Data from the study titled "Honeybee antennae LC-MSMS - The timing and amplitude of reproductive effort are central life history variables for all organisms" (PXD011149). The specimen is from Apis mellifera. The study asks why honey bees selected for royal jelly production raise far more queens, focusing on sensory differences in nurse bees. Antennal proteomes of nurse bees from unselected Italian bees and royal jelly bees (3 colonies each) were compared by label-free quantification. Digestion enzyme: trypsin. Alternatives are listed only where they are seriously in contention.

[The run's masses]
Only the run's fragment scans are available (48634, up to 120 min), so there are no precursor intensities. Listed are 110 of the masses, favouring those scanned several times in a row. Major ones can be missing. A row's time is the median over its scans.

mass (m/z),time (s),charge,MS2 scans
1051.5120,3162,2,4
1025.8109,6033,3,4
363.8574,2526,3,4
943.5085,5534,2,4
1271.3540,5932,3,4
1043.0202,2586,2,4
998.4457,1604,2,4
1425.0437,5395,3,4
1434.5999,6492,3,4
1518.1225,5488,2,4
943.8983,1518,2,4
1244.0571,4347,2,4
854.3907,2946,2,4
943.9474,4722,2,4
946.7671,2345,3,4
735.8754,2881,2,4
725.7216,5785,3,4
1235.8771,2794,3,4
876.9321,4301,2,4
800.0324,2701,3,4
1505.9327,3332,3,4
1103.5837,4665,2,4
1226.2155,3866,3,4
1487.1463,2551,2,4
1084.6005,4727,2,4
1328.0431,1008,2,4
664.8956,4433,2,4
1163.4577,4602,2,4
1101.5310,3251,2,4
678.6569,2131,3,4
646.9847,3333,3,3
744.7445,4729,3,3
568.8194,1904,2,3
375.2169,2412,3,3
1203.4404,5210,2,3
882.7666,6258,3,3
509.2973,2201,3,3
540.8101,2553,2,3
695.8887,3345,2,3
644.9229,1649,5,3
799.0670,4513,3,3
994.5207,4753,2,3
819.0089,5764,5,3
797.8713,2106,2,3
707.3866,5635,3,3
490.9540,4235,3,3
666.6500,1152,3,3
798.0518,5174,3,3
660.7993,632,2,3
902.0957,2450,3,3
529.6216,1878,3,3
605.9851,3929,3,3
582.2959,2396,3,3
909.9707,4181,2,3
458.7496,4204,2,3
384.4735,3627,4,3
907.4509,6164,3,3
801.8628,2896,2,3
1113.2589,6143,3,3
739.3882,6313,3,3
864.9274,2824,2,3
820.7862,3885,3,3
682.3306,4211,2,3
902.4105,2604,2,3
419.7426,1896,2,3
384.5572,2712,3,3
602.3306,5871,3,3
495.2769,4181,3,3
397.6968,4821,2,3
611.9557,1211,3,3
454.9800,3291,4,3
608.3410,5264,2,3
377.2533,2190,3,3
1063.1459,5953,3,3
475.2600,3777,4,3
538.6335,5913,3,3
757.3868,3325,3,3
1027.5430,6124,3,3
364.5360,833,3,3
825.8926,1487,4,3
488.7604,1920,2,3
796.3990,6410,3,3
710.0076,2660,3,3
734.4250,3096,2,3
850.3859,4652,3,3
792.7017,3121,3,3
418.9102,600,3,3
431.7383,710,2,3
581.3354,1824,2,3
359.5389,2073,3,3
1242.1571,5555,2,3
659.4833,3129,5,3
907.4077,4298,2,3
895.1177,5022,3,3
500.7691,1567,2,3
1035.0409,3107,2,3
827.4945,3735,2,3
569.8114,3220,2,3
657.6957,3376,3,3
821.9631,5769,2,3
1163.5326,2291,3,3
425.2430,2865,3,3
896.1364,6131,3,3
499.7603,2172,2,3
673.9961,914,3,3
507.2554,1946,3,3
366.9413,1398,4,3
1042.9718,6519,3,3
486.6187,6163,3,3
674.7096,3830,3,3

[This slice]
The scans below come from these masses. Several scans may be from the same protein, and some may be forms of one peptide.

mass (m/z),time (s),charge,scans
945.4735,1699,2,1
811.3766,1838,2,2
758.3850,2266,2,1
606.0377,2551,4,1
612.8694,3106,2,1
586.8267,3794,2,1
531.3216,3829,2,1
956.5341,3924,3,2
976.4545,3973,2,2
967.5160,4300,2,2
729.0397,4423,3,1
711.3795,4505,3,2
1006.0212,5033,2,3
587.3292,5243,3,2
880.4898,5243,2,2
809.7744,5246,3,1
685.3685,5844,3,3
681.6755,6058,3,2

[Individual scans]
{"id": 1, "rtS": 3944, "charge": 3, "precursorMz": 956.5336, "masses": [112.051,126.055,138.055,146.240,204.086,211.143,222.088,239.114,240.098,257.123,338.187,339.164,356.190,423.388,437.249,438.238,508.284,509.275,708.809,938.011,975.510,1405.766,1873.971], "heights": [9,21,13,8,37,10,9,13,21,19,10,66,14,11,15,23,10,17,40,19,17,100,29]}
Best hit: QQVVAVGTPLPTASLPVGAHQGPVMLTAK (prob. 60%); else something else (prob. 40%)
Protein: Protein MON2 homolog (409743, A0A7M7IJS4), if the peptide is right
Fragment assignments: {"211.143": "PL internal", "239.114": "b2-H2O", "240.098": "b2-NH3", "257.123": "b2", "338.187": "b3-H2O", "339.164": "b3-NH3", "356.190": "b3", "437.249": "b4-H2O", "438.238": "b4-NH3", "508.284": "b5-H2O", "509.275": "b5-NH3", "938.011": "y19^2+", "1405.766": "y14"}

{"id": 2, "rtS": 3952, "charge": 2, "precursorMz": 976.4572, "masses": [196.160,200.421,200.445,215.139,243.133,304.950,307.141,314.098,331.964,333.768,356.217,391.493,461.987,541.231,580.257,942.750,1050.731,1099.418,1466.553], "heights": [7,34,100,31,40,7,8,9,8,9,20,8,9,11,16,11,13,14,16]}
Best hit: ELLIQSDEDSLEC(+57.02)LC(+57.02)K (prob. 90%)
Protein: Eukaryotic translation initiation factor 4 gamma isoform X1 (Eif4g, A0A7M7L987)
Fragment assignments: {"215.139": "a2", "243.133": "b2", "307.141": "y2", "356.217": "b3", "580.257": "y4", "1466.553": "y12-NH3"}

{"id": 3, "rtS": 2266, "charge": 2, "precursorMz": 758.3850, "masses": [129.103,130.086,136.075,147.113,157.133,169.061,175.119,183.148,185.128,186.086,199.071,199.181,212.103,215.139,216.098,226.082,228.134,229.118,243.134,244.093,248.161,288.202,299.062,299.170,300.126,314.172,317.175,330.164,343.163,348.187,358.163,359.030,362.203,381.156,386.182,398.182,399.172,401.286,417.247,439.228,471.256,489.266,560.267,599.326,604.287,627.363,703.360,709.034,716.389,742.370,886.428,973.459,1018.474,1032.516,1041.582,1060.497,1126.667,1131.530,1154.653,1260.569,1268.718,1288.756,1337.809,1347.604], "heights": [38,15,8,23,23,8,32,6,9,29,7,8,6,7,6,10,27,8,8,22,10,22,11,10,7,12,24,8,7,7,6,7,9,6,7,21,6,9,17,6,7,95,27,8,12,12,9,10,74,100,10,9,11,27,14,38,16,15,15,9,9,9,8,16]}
Best hit: GQNAITDIVDPSTGK (prob. 90%)
Protein: Eukaryotic translation initiation factor 4 gamma isoform X1 (Eif4g, A0A7M7L987)
Fragment assignments: {"129.103": "y1-H2O", "130.086": "y1-NH3", "147.113": "y1", "169.061": "b2-NH3", "186.086": "b2", "299.170": "NAI internal", "300.126": "b3", "330.164": "ITD internal", "471.256": "y5-H2O", "489.266": "y5", "604.287": "y6", "703.360": "y7", "1032.516": "y10"}
Further peaks fit a co-eluting peptide: ENLETLGGISEASSEGTTHSVR/3 at m/z 758.70, with y1 175.119, b2 244.093, y5 599.326, y8 886.428, y9 973.459, y10 1060.497, y11 1131.530, y12 1260.569, y13 1347.604

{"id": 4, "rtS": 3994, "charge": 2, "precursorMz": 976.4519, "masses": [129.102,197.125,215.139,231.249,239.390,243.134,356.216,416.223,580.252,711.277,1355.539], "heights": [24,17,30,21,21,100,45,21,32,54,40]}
Same precursor as scan 2. Shared peaks include scan 2's b2, b3 and y4.
Best hit: ELLIQSDEDSLEC(+57.02)LC(+57.02)K (prob. 90%)
Protein: Eukaryotic translation initiation factor 4 gamma isoform X1 (Eif4g, A0A7M7L987)
Fragment assignments: {"129.102": "y1-H2O", "215.139": "a2", "243.134": "b2", "356.216": "b3", "580.252": "y4", "1355.539": "y11"}

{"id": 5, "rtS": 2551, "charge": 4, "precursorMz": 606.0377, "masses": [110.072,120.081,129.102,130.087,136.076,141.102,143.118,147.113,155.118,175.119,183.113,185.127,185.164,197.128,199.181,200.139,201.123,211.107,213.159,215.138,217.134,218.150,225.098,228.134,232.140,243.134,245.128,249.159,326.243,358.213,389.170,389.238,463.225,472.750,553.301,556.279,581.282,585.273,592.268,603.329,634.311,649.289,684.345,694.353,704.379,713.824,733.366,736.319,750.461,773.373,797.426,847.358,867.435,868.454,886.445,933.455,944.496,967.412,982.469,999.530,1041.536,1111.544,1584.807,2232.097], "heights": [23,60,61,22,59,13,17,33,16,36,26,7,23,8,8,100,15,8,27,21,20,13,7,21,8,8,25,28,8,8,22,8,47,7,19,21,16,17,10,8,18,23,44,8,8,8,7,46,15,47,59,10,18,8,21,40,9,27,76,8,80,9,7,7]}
Best hit: NISHEIYKDNETIQSGESSNR (prob. 90%)
Protein: Eukaryotic translation initiation factor 4 gamma isoform X1 (Eif4g, A0A7M7L987)
Fragment assignments: {"110.072": "H immonium", "136.076": "Y immonium", "175.119": "y1", "200.139": "a2", "211.107": "b2-NH3", "228.134": "b2", "463.225": "y4", "592.268": "y5", "649.289": "y6", "694.353": "b6", "736.319": "y7", "847.358": "y8-NH3"}

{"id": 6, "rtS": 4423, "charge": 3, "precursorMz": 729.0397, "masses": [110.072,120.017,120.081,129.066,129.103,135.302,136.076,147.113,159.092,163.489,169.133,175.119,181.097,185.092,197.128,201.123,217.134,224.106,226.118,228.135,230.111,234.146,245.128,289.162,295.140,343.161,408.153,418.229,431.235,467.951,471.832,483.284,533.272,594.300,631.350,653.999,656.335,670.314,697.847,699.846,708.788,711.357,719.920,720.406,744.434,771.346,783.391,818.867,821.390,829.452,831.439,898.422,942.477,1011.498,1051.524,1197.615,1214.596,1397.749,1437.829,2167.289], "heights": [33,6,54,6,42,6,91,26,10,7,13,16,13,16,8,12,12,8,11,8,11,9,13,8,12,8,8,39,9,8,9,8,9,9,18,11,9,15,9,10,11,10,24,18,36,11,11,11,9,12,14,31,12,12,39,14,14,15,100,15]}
Best hit: AGTTNPFVSLSVIDLHDPSSK (prob. 99%)
Protein: Venom dipeptidyl peptidase 4 (B2D0J4)
Fragment assignments: {"110.072": "H immonium", "120.081": "F immonium", "129.066": "b2", "129.103": "y1-H2O", "147.113": "y1", "230.111": "b3", "234.146": "y2", "418.229": "y4", "670.314": "y6", "783.391": "y7", "898.422": "y8", "1011.498": "y9", "1197.615": "y11", "1397.749": "y13"}

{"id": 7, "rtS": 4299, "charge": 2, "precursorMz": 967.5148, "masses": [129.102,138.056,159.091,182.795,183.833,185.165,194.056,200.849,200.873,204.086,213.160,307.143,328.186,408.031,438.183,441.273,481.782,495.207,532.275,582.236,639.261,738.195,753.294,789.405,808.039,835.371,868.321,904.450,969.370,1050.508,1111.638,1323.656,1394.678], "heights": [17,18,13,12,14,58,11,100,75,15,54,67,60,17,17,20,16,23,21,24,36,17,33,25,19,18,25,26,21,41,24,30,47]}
Best hit: not identified

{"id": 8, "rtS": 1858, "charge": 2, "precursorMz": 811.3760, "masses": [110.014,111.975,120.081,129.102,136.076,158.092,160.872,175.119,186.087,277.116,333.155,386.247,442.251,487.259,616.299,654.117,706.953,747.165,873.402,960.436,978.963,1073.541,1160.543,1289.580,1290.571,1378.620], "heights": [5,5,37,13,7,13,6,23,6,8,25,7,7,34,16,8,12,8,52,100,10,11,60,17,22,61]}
Best hit: NAFESLSGAEEPTNR (prob. 99%)
Protein: Uncharacterized protein LOC100576709 isoform X1 (LOC100576709, A0A7M7ILD8)
Fragment assignments: {"120.081": "F immonium", "158.092": "a2", "175.119": "y1", "186.087": "b2", "277.116": "FE internal", "333.155": "b3", "487.259": "y4", "616.299": "y5", "873.402": "y8", "960.436": "y9", "1073.541": "y10", "1160.543": "y11", "1289.580": "y12"}

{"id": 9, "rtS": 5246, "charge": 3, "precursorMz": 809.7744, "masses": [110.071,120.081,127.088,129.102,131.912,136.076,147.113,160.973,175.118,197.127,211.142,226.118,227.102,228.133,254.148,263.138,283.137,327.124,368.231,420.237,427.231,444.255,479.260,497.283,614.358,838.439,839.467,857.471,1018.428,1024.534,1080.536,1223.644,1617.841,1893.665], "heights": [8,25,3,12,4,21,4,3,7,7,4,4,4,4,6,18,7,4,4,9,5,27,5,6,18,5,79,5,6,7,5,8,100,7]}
Best hit: ASLPPNYALTVLYNAPQGIPTAR (prob. 60%); else something else (prob. 40%)
Protein: Protein MON2 homolog (409743, A0A7M7IJS4), if the peptide is right
Fragment assignments: {"136.076": "Y immonium", "175.118": "y1", "211.142": "LP internal", "226.118": "PQ internal", "254.148": "b3-H2O", "283.137": "NAP internal", "420.237": "y8^2+", "427.231": "y4-NH3", "444.255": "y4", "614.358": "y6", "839.467": "y8"}

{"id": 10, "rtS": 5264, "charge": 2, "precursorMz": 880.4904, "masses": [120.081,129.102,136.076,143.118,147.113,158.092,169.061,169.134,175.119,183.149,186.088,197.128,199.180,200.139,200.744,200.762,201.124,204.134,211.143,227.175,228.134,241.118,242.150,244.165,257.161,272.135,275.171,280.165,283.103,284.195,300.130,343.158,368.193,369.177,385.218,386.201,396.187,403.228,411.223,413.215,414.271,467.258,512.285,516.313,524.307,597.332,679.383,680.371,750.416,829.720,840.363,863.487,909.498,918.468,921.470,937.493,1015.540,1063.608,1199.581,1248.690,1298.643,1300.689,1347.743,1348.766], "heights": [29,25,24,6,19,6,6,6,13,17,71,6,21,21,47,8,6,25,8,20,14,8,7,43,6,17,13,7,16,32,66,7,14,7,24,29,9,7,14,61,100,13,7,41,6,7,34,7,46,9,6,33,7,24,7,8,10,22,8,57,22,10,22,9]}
Best hit: NANLVGQSIIAYLQQK (prob. 99%)
Protein: Coatomer subunit alpha (550806, A0A7M7R704)
Fragment assignments: {"129.102": "y1-H2O", "136.076": "Y immonium", "147.113": "y1", "158.092": "a2", "169.061": "b2-NH3", "186.088": "b2", "199.180": "II-CO internal", "200.139": "NL-CO internal", "201.124": "SI internal", "227.175": "II internal", "228.134": "NL internal", "242.150": "LQ internal", "257.161": "y2-H2O", "272.135": "a3", "275.171": "y2", "283.103": "b3-NH3", "300.130": "b3", "385.218": "y3-H2O", "386.201": "y3-NH3", "396.187": "b4-NH3", "403.228": "y3", "413.215": "b4", "512.285": "b5", "516.313": "y4", "679.383": "y5", "750.416": "y6", "863.487": "y7", "1063.608": "y9", "1248.690": "y11", "1347.743": "y12"}

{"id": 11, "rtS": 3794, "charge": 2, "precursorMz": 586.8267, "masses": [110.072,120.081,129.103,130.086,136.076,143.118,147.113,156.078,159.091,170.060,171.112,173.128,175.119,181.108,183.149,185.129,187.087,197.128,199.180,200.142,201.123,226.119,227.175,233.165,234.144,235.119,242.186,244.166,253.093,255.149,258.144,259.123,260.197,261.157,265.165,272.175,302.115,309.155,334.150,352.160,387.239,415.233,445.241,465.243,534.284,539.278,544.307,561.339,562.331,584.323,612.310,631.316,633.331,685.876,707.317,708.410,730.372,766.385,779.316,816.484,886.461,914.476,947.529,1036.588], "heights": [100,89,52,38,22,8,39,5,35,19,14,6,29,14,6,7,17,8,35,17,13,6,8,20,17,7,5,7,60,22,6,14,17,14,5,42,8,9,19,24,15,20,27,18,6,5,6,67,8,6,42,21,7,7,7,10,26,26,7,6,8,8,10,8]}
Best hit: HDVLFPGFIK (prob. 99%)
Protein: Eukaryotic translation initiation factor 4 gamma isoform X1 (Eif4g, A0A7M7L987)
Fragment assignments: {"110.072": "H immonium", "120.081": "F immonium", "129.103": "y1-H2O", "130.086": "y1-NH3", "147.113": "y1", "233.165": "LF-CO internal", "242.186": "y2-H2O", "253.093": "b2", "260.197": "y2", "261.157": "LF internal", "334.150": "b3-H2O", "352.160": "b3", "415.233": "LFPG internal", "465.243": "b4", "544.307": "y5-NH3", "561.339": "y5", "612.310": "b5", "708.410": "y6", "766.385": "b7"}

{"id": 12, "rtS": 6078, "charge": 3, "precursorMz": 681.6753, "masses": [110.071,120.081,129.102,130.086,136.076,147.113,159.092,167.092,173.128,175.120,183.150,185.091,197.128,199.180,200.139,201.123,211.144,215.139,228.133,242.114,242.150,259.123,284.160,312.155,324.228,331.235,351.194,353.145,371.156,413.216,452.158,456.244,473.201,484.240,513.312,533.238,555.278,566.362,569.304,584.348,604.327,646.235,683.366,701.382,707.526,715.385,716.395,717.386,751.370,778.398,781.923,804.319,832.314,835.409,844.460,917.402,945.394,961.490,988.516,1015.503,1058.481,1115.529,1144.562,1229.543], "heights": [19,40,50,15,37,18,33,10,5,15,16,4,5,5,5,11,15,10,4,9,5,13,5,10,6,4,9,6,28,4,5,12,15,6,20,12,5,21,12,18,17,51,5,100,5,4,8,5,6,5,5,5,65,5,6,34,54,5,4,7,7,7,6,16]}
Best hit: none found

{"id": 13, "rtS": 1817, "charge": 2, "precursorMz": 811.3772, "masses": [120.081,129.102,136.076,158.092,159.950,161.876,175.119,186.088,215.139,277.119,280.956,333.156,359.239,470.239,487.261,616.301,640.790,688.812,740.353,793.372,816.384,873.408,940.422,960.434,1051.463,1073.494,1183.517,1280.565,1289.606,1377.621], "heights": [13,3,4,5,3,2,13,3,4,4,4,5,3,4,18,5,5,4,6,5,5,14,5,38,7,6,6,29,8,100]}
The same precursor as scan 8. The peaks in common include scan 8's b2, b3, y1, y4, y5, y8, y9 and y12.
Best hit: NAFESLSGAEEPTNR (prob. 99%)
Protein: Uncharacterized protein LOC100576709 isoform X1 (LOC100576709, A0A7M7ILD8)
Fragment assignments: {"120.081": "F immonium", "158.092": "a2", "175.119": "y1", "186.088": "b2", "333.156": "b3", "470.239": "y4-NH3", "487.261": "y4", "616.301": "y5", "816.384": "y7", "873.408": "y8", "960.434": "y9", "1289.606": "y12"}

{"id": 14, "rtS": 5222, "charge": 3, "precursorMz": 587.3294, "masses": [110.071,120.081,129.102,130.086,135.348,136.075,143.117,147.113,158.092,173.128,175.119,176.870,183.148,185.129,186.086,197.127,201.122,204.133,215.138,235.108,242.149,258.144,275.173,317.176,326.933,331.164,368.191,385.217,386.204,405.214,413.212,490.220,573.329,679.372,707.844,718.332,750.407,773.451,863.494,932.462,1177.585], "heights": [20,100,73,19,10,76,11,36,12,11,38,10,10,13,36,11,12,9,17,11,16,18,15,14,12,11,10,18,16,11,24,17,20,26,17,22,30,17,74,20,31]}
The same neutral mass as scan 10, at another charge. Shared peaks include scan 10's b2, b4, y1, y2, y5, y6 and y7.
Best hit: NANLVGQSIIAYLQQK (prob. 90%)
Protein: Coatomer subunit alpha (550806, A0A7M7R704)
Fragment assignments: {"129.102": "y1-H2O", "130.086": "y1-NH3", "136.075": "Y immonium", "147.113": "y1", "158.092": "a2", "186.086": "b2", "258.144": "y2-NH3", "275.173": "y2", "385.217": "y3-H2O", "386.204": "y3-NH3", "405.214": "YLQ internal", "413.212": "b4", "679.372": "y5", "750.407": "y6", "863.494": "y7"}

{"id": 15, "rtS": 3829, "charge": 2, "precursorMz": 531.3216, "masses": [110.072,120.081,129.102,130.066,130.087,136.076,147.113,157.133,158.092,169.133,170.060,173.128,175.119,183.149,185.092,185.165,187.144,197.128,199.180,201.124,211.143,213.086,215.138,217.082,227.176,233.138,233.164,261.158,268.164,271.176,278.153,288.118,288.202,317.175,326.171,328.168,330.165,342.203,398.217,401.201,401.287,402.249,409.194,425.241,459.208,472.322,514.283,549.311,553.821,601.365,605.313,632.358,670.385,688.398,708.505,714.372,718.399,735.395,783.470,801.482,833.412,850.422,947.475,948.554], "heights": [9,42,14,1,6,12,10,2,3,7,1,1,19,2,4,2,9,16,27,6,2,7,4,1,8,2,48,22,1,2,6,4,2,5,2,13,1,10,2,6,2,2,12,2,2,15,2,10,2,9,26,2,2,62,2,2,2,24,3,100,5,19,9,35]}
Best hit: IFLSEALLR (prob. 99%)
Protein: Bifunctional coenzyme A synthase (LOC552104, A0A7M7MKV8)
Fragment assignments: {"120.081": "F immonium", "158.092": "y1-NH3", "173.128": "LS-CO internal", "175.119": "y1", "201.124": "LS internal", "217.082": "SE internal", "233.164": "a2", "261.158": "b2", "271.176": "y2-NH3", "288.118": "SEA internal", "288.202": "y2", "330.165": "LSE internal", "401.201": "LSEA internal", "401.287": "y3", "472.322": "y4", "601.365": "y5", "670.385": "y6-H2O", "688.398": "y6", "783.470": "y7-H2O", "801.482": "y7", "948.554": "y8"}
Further peaks fit a co-eluting peptide: LLDIPVMMK/2 at m/z 530.30, with y1 147.113, b2 227.176, y2 278.153, b3 342.203, y3 409.194, y5 605.313, y6 718.399

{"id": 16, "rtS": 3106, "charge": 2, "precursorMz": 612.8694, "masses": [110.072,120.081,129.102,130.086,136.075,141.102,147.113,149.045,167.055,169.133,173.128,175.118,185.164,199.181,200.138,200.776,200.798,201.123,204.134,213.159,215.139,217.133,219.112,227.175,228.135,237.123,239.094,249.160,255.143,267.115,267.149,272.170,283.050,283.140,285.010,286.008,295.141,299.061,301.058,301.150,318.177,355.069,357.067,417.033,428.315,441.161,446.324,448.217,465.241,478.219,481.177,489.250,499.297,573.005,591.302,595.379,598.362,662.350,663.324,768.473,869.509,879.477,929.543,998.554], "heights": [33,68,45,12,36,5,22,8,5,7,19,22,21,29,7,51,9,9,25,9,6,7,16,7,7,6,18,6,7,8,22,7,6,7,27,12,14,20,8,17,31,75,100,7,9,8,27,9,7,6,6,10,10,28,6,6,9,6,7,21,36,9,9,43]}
Best hit: LLETGLVNLPR (prob. 99%)
Protein: Protein MON2 homolog (409743, A0A7M7IJS4)
Fragment assignments: {"175.118": "y1", "199.181": "a2", "227.175": "b2", "255.143": "y2-NH3", "272.170": "y2", "499.297": "y4", "598.362": "y5", "768.473": "y7", "869.509": "y8", "998.554": "y9"}

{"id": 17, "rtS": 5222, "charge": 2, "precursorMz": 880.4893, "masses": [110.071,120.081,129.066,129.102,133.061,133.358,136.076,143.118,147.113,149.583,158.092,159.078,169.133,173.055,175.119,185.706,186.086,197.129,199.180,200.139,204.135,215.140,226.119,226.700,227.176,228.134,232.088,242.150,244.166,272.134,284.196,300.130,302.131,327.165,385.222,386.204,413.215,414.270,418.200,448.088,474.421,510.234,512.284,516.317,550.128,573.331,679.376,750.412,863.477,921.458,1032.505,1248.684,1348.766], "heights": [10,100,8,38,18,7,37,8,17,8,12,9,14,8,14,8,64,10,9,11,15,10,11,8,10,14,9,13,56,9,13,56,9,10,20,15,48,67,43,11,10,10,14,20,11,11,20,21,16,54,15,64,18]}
Same precursor as scan 10. The peaks in common include scan 10's b3, b4, b5, y1, y4, y5, y6 and y11.
Best hit: NANLVGQSIIAYLQQK (prob. 99%)
Protein: Coatomer subunit alpha (550806, A0A7M7R704)
Fragment assignments: {"129.102": "y1-H2O", "136.076": "Y immonium", "147.113": "y1", "158.092": "a2", "186.086": "b2", "272.134": "a3", "300.130": "b3", "385.222": "y3-H2O", "386.204": "y3-NH3", "413.215": "b4", "512.284": "b5", "516.317": "y4", "679.376": "y5", "750.412": "y6", "1248.684": "y11"}

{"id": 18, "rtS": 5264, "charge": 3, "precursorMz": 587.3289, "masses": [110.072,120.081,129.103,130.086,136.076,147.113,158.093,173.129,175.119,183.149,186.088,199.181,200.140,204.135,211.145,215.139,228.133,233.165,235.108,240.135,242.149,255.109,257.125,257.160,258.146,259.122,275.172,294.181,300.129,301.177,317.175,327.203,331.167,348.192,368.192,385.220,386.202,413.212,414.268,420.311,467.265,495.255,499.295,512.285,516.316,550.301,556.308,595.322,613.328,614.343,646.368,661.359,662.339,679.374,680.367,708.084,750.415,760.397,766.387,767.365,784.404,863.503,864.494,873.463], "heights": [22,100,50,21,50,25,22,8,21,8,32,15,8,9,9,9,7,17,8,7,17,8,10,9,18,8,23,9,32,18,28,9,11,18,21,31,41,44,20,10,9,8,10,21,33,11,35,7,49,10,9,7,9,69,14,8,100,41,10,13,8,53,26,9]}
Same neutral mass as scan 17, at another charge. Shared peaks include that scan's b2, b3, b4, b5, y1, y4, y5 and y6.
Best hit: NANLVGQSIIAYLQQK (prob. 99%)
Protein: Coatomer subunit alpha (550806, A0A7M7R704)
Fragment assignments: {"129.103": "y1-H2O", "130.086": "y1-NH3", "136.076": "Y immonium", "147.113": "y1", "158.093": "a2", "186.088": "b2", "200.140": "NL-CO internal", "228.133": "NL internal", "235.108": "AY internal", "242.149": "LQ internal", "257.125": "QQ internal", "257.160": "y2-H2O", "258.146": "y2-NH3", "275.172": "y2", "300.129": "b3", "327.203": "NLV internal", "348.192": "IAY internal", "385.220": "y3-H2O", "386.202": "y3-NH3", "413.212": "b4", "495.255": "b5-NH3", "499.295": "y4-NH3", "512.285": "b5", "516.316": "y4", "679.374": "y5", "750.415": "y6", "766.387": "b8-H2O", "767.365": "b8-NH3", "784.404": "b8", "863.503": "y7"}

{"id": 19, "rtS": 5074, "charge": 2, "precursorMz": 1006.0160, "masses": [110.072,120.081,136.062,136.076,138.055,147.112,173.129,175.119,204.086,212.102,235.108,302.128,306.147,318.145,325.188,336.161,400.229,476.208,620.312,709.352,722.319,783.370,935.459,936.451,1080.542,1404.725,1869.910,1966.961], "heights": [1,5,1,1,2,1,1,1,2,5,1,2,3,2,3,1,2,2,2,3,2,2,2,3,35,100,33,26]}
Best hit: TSFASLPNIPSLYGYPQR (prob. 90%)
Protein: Coatomer subunit alpha (550806, A0A7M7R704)
Fragment assignments: {"120.081": "F immonium", "136.076": "Y immonium", "175.119": "y1", "212.102": "PN internal", "235.108": "SF internal", "318.145": "b3-H2O", "325.188": "LPN internal", "336.161": "b3", "400.229": "y3", "476.208": "b5-H2O", "620.312": "y5", "783.370": "y6", "1080.542": "y9", "1404.725": "y12"}

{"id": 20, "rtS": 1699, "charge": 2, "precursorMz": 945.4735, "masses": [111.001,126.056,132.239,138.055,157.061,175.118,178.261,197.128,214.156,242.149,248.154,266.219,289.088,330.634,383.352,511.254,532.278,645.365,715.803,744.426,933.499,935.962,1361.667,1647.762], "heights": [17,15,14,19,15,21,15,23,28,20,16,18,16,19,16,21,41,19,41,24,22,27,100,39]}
Best hit: QINTANADESTVLGSNVR isolated at M+1 (prob. 90%)
Protein: Uncharacterized protein LOC100576709 isoform X1 (LOC100576709, A0A7M7ILD8)
Fragment assignments: {"175.118": "y1", "214.156": "a2", "242.149": "b2", "511.254": "b5-NH3", "532.278": "y5", "645.365": "y6", "744.426": "y7", "935.962": "p-H2O^2+", "1361.667": "y13", "1647.762": "y16"}

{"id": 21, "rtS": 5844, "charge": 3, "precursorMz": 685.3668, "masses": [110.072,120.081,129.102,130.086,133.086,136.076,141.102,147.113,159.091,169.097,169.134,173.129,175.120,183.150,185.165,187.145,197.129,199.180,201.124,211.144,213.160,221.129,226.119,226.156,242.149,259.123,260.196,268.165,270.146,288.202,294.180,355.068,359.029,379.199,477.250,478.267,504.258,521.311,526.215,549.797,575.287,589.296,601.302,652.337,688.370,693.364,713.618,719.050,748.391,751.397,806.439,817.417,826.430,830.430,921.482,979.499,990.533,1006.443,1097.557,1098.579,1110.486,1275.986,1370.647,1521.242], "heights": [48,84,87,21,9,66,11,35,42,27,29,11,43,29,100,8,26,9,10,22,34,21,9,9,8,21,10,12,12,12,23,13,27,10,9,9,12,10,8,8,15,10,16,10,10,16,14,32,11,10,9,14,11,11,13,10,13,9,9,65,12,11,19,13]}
Best hit: VIAAC(+57.02)NHQIADQLVNLFK (prob. 75%); else something else (prob. 25%)
Protein: Inositol-1-monophosphatase (408868, A0A7M7IL54), if the peptide is right
Fragment assignments: {"110.072": "H immonium", "120.081": "F immonium", "129.102": "y1-H2O", "130.086": "y1-NH3", "147.113": "y1", "185.165": "a2", "213.160": "b2", "294.180": "y2", "504.258": "b9^2+", "521.311": "y4"}

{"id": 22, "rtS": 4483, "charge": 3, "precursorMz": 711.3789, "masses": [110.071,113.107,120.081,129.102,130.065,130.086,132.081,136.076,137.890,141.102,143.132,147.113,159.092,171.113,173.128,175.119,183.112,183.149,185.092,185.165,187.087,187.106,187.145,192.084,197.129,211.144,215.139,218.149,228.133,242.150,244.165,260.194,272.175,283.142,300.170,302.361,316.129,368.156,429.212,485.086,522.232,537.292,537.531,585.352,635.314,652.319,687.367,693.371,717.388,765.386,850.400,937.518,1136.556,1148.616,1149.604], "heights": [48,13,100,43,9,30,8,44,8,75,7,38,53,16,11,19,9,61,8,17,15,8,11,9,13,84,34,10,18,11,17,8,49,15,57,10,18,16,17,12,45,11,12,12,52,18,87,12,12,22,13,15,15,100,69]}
Best hit: IWELTPIMPLNHPDTNIK (prob. 90%)
Protein: Vacuolar protein-sorting-associated protein 36 (412076, A0A7M7R7D9)
Fragment assignments: {"110.071": "H immonium", "129.102": "y1-H2O", "130.086": "y1-NH3", "147.113": "y1", "159.092": "W immonium", "260.194": "y2", "272.175": "a2", "300.170": "b2", "429.212": "b3", "687.367": "y6", "1148.616": "y10"}

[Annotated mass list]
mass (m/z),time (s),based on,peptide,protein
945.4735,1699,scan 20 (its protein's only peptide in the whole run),QINTANADESTVLGSNVR isolated at M+1,Uncharacterized protein LOC100576709 isoform X1 (A0A7M7ILD8) (rests on one peptide)
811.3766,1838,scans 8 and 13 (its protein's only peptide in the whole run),NAFESLSGAEEPTNR,Uncharacterized protein LOC100576709 isoform X1 (A0A7M7ILD8) (rests on one peptide)
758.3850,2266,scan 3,GQNAITDIVDPSTGK,Eif4g
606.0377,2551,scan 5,NISHEIYKDNETIQSGESSNR,Eif4g
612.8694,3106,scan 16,LLETGLVNLPR,Protein MON2 homolog (A0A7M7IJS4)
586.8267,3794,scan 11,HDVLFPGFIK,Eif4g
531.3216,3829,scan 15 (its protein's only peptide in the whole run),IFLSEALLR,Bifunctional coenzyme A synthase (A0A7M7MKV8) (rests on one peptide)
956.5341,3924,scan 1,QQVVAVGTPLPTASLPVGAHQGPVMLTAK (uncertain),"Protein MON2 homolog (A0A7M7IJS4), if the peptide is right"
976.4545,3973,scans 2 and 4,ELLIQSDEDSLEC(+57.02)LC(+57.02)K,Eif4g
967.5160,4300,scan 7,not assigned,-
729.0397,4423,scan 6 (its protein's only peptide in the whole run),AGTTNPFVSLSVIDLHDPSSK,Venom dipeptidyl peptidase 4 (B2D0J4) (rests on one peptide)
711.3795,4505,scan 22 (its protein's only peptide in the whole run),IWELTPIMPLNHPDTNIK,Vacuolar protein-sorting-associated protein 36 (A0A7M7R7D9) (rests on one peptide)
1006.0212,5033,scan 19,TSFASLPNIPSLYGYPQR,Coatomer subunit alpha (A0A7M7R704)
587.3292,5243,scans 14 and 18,NANLVGQSIIAYLQQK,Coatomer subunit alpha (A0A7M7R704)
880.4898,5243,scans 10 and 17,NANLVGQSIIAYLQQK,Coatomer subunit alpha (A0A7M7R704)
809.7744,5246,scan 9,ASLPPNYALTVLYNAPQGIPTAR (uncertain),"Protein MON2 homolog (A0A7M7IJS4), if the peptide is right"
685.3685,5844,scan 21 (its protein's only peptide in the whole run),VIAAC(+57.02)NHQIADQLVNLFK (uncertain),"Inositol-1-monophosphatase (A0A7M7IL54), if the peptide is right (rests on one peptide)"
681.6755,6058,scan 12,not assigned,-

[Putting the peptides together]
- Scans 2, 3, 4, 5 and 11: 4 peptides of Eukaryotic translation initiation factor 4 gamma isoform X1 (Eif4g, A0A7M7L987). These scans cover residues 447-482, 1068-1077 and 1310-1325 of its 1991 residues.
- Scans 8, 13 and 20: 2 peptides of Uncharacterized protein LOC100576709 isoform X1 (LOC100576709, A0A7M7ILD8). These scans cover residues 806-823 and 1090-1104 of its 2337 residues.
- Scans 10, 14, 17, 18 and 19: 2 peptides of Coatomer subunit alpha (550806, A0A7M7R704). These scans cover residues 618-633 and 958-975 of its 1214 residues.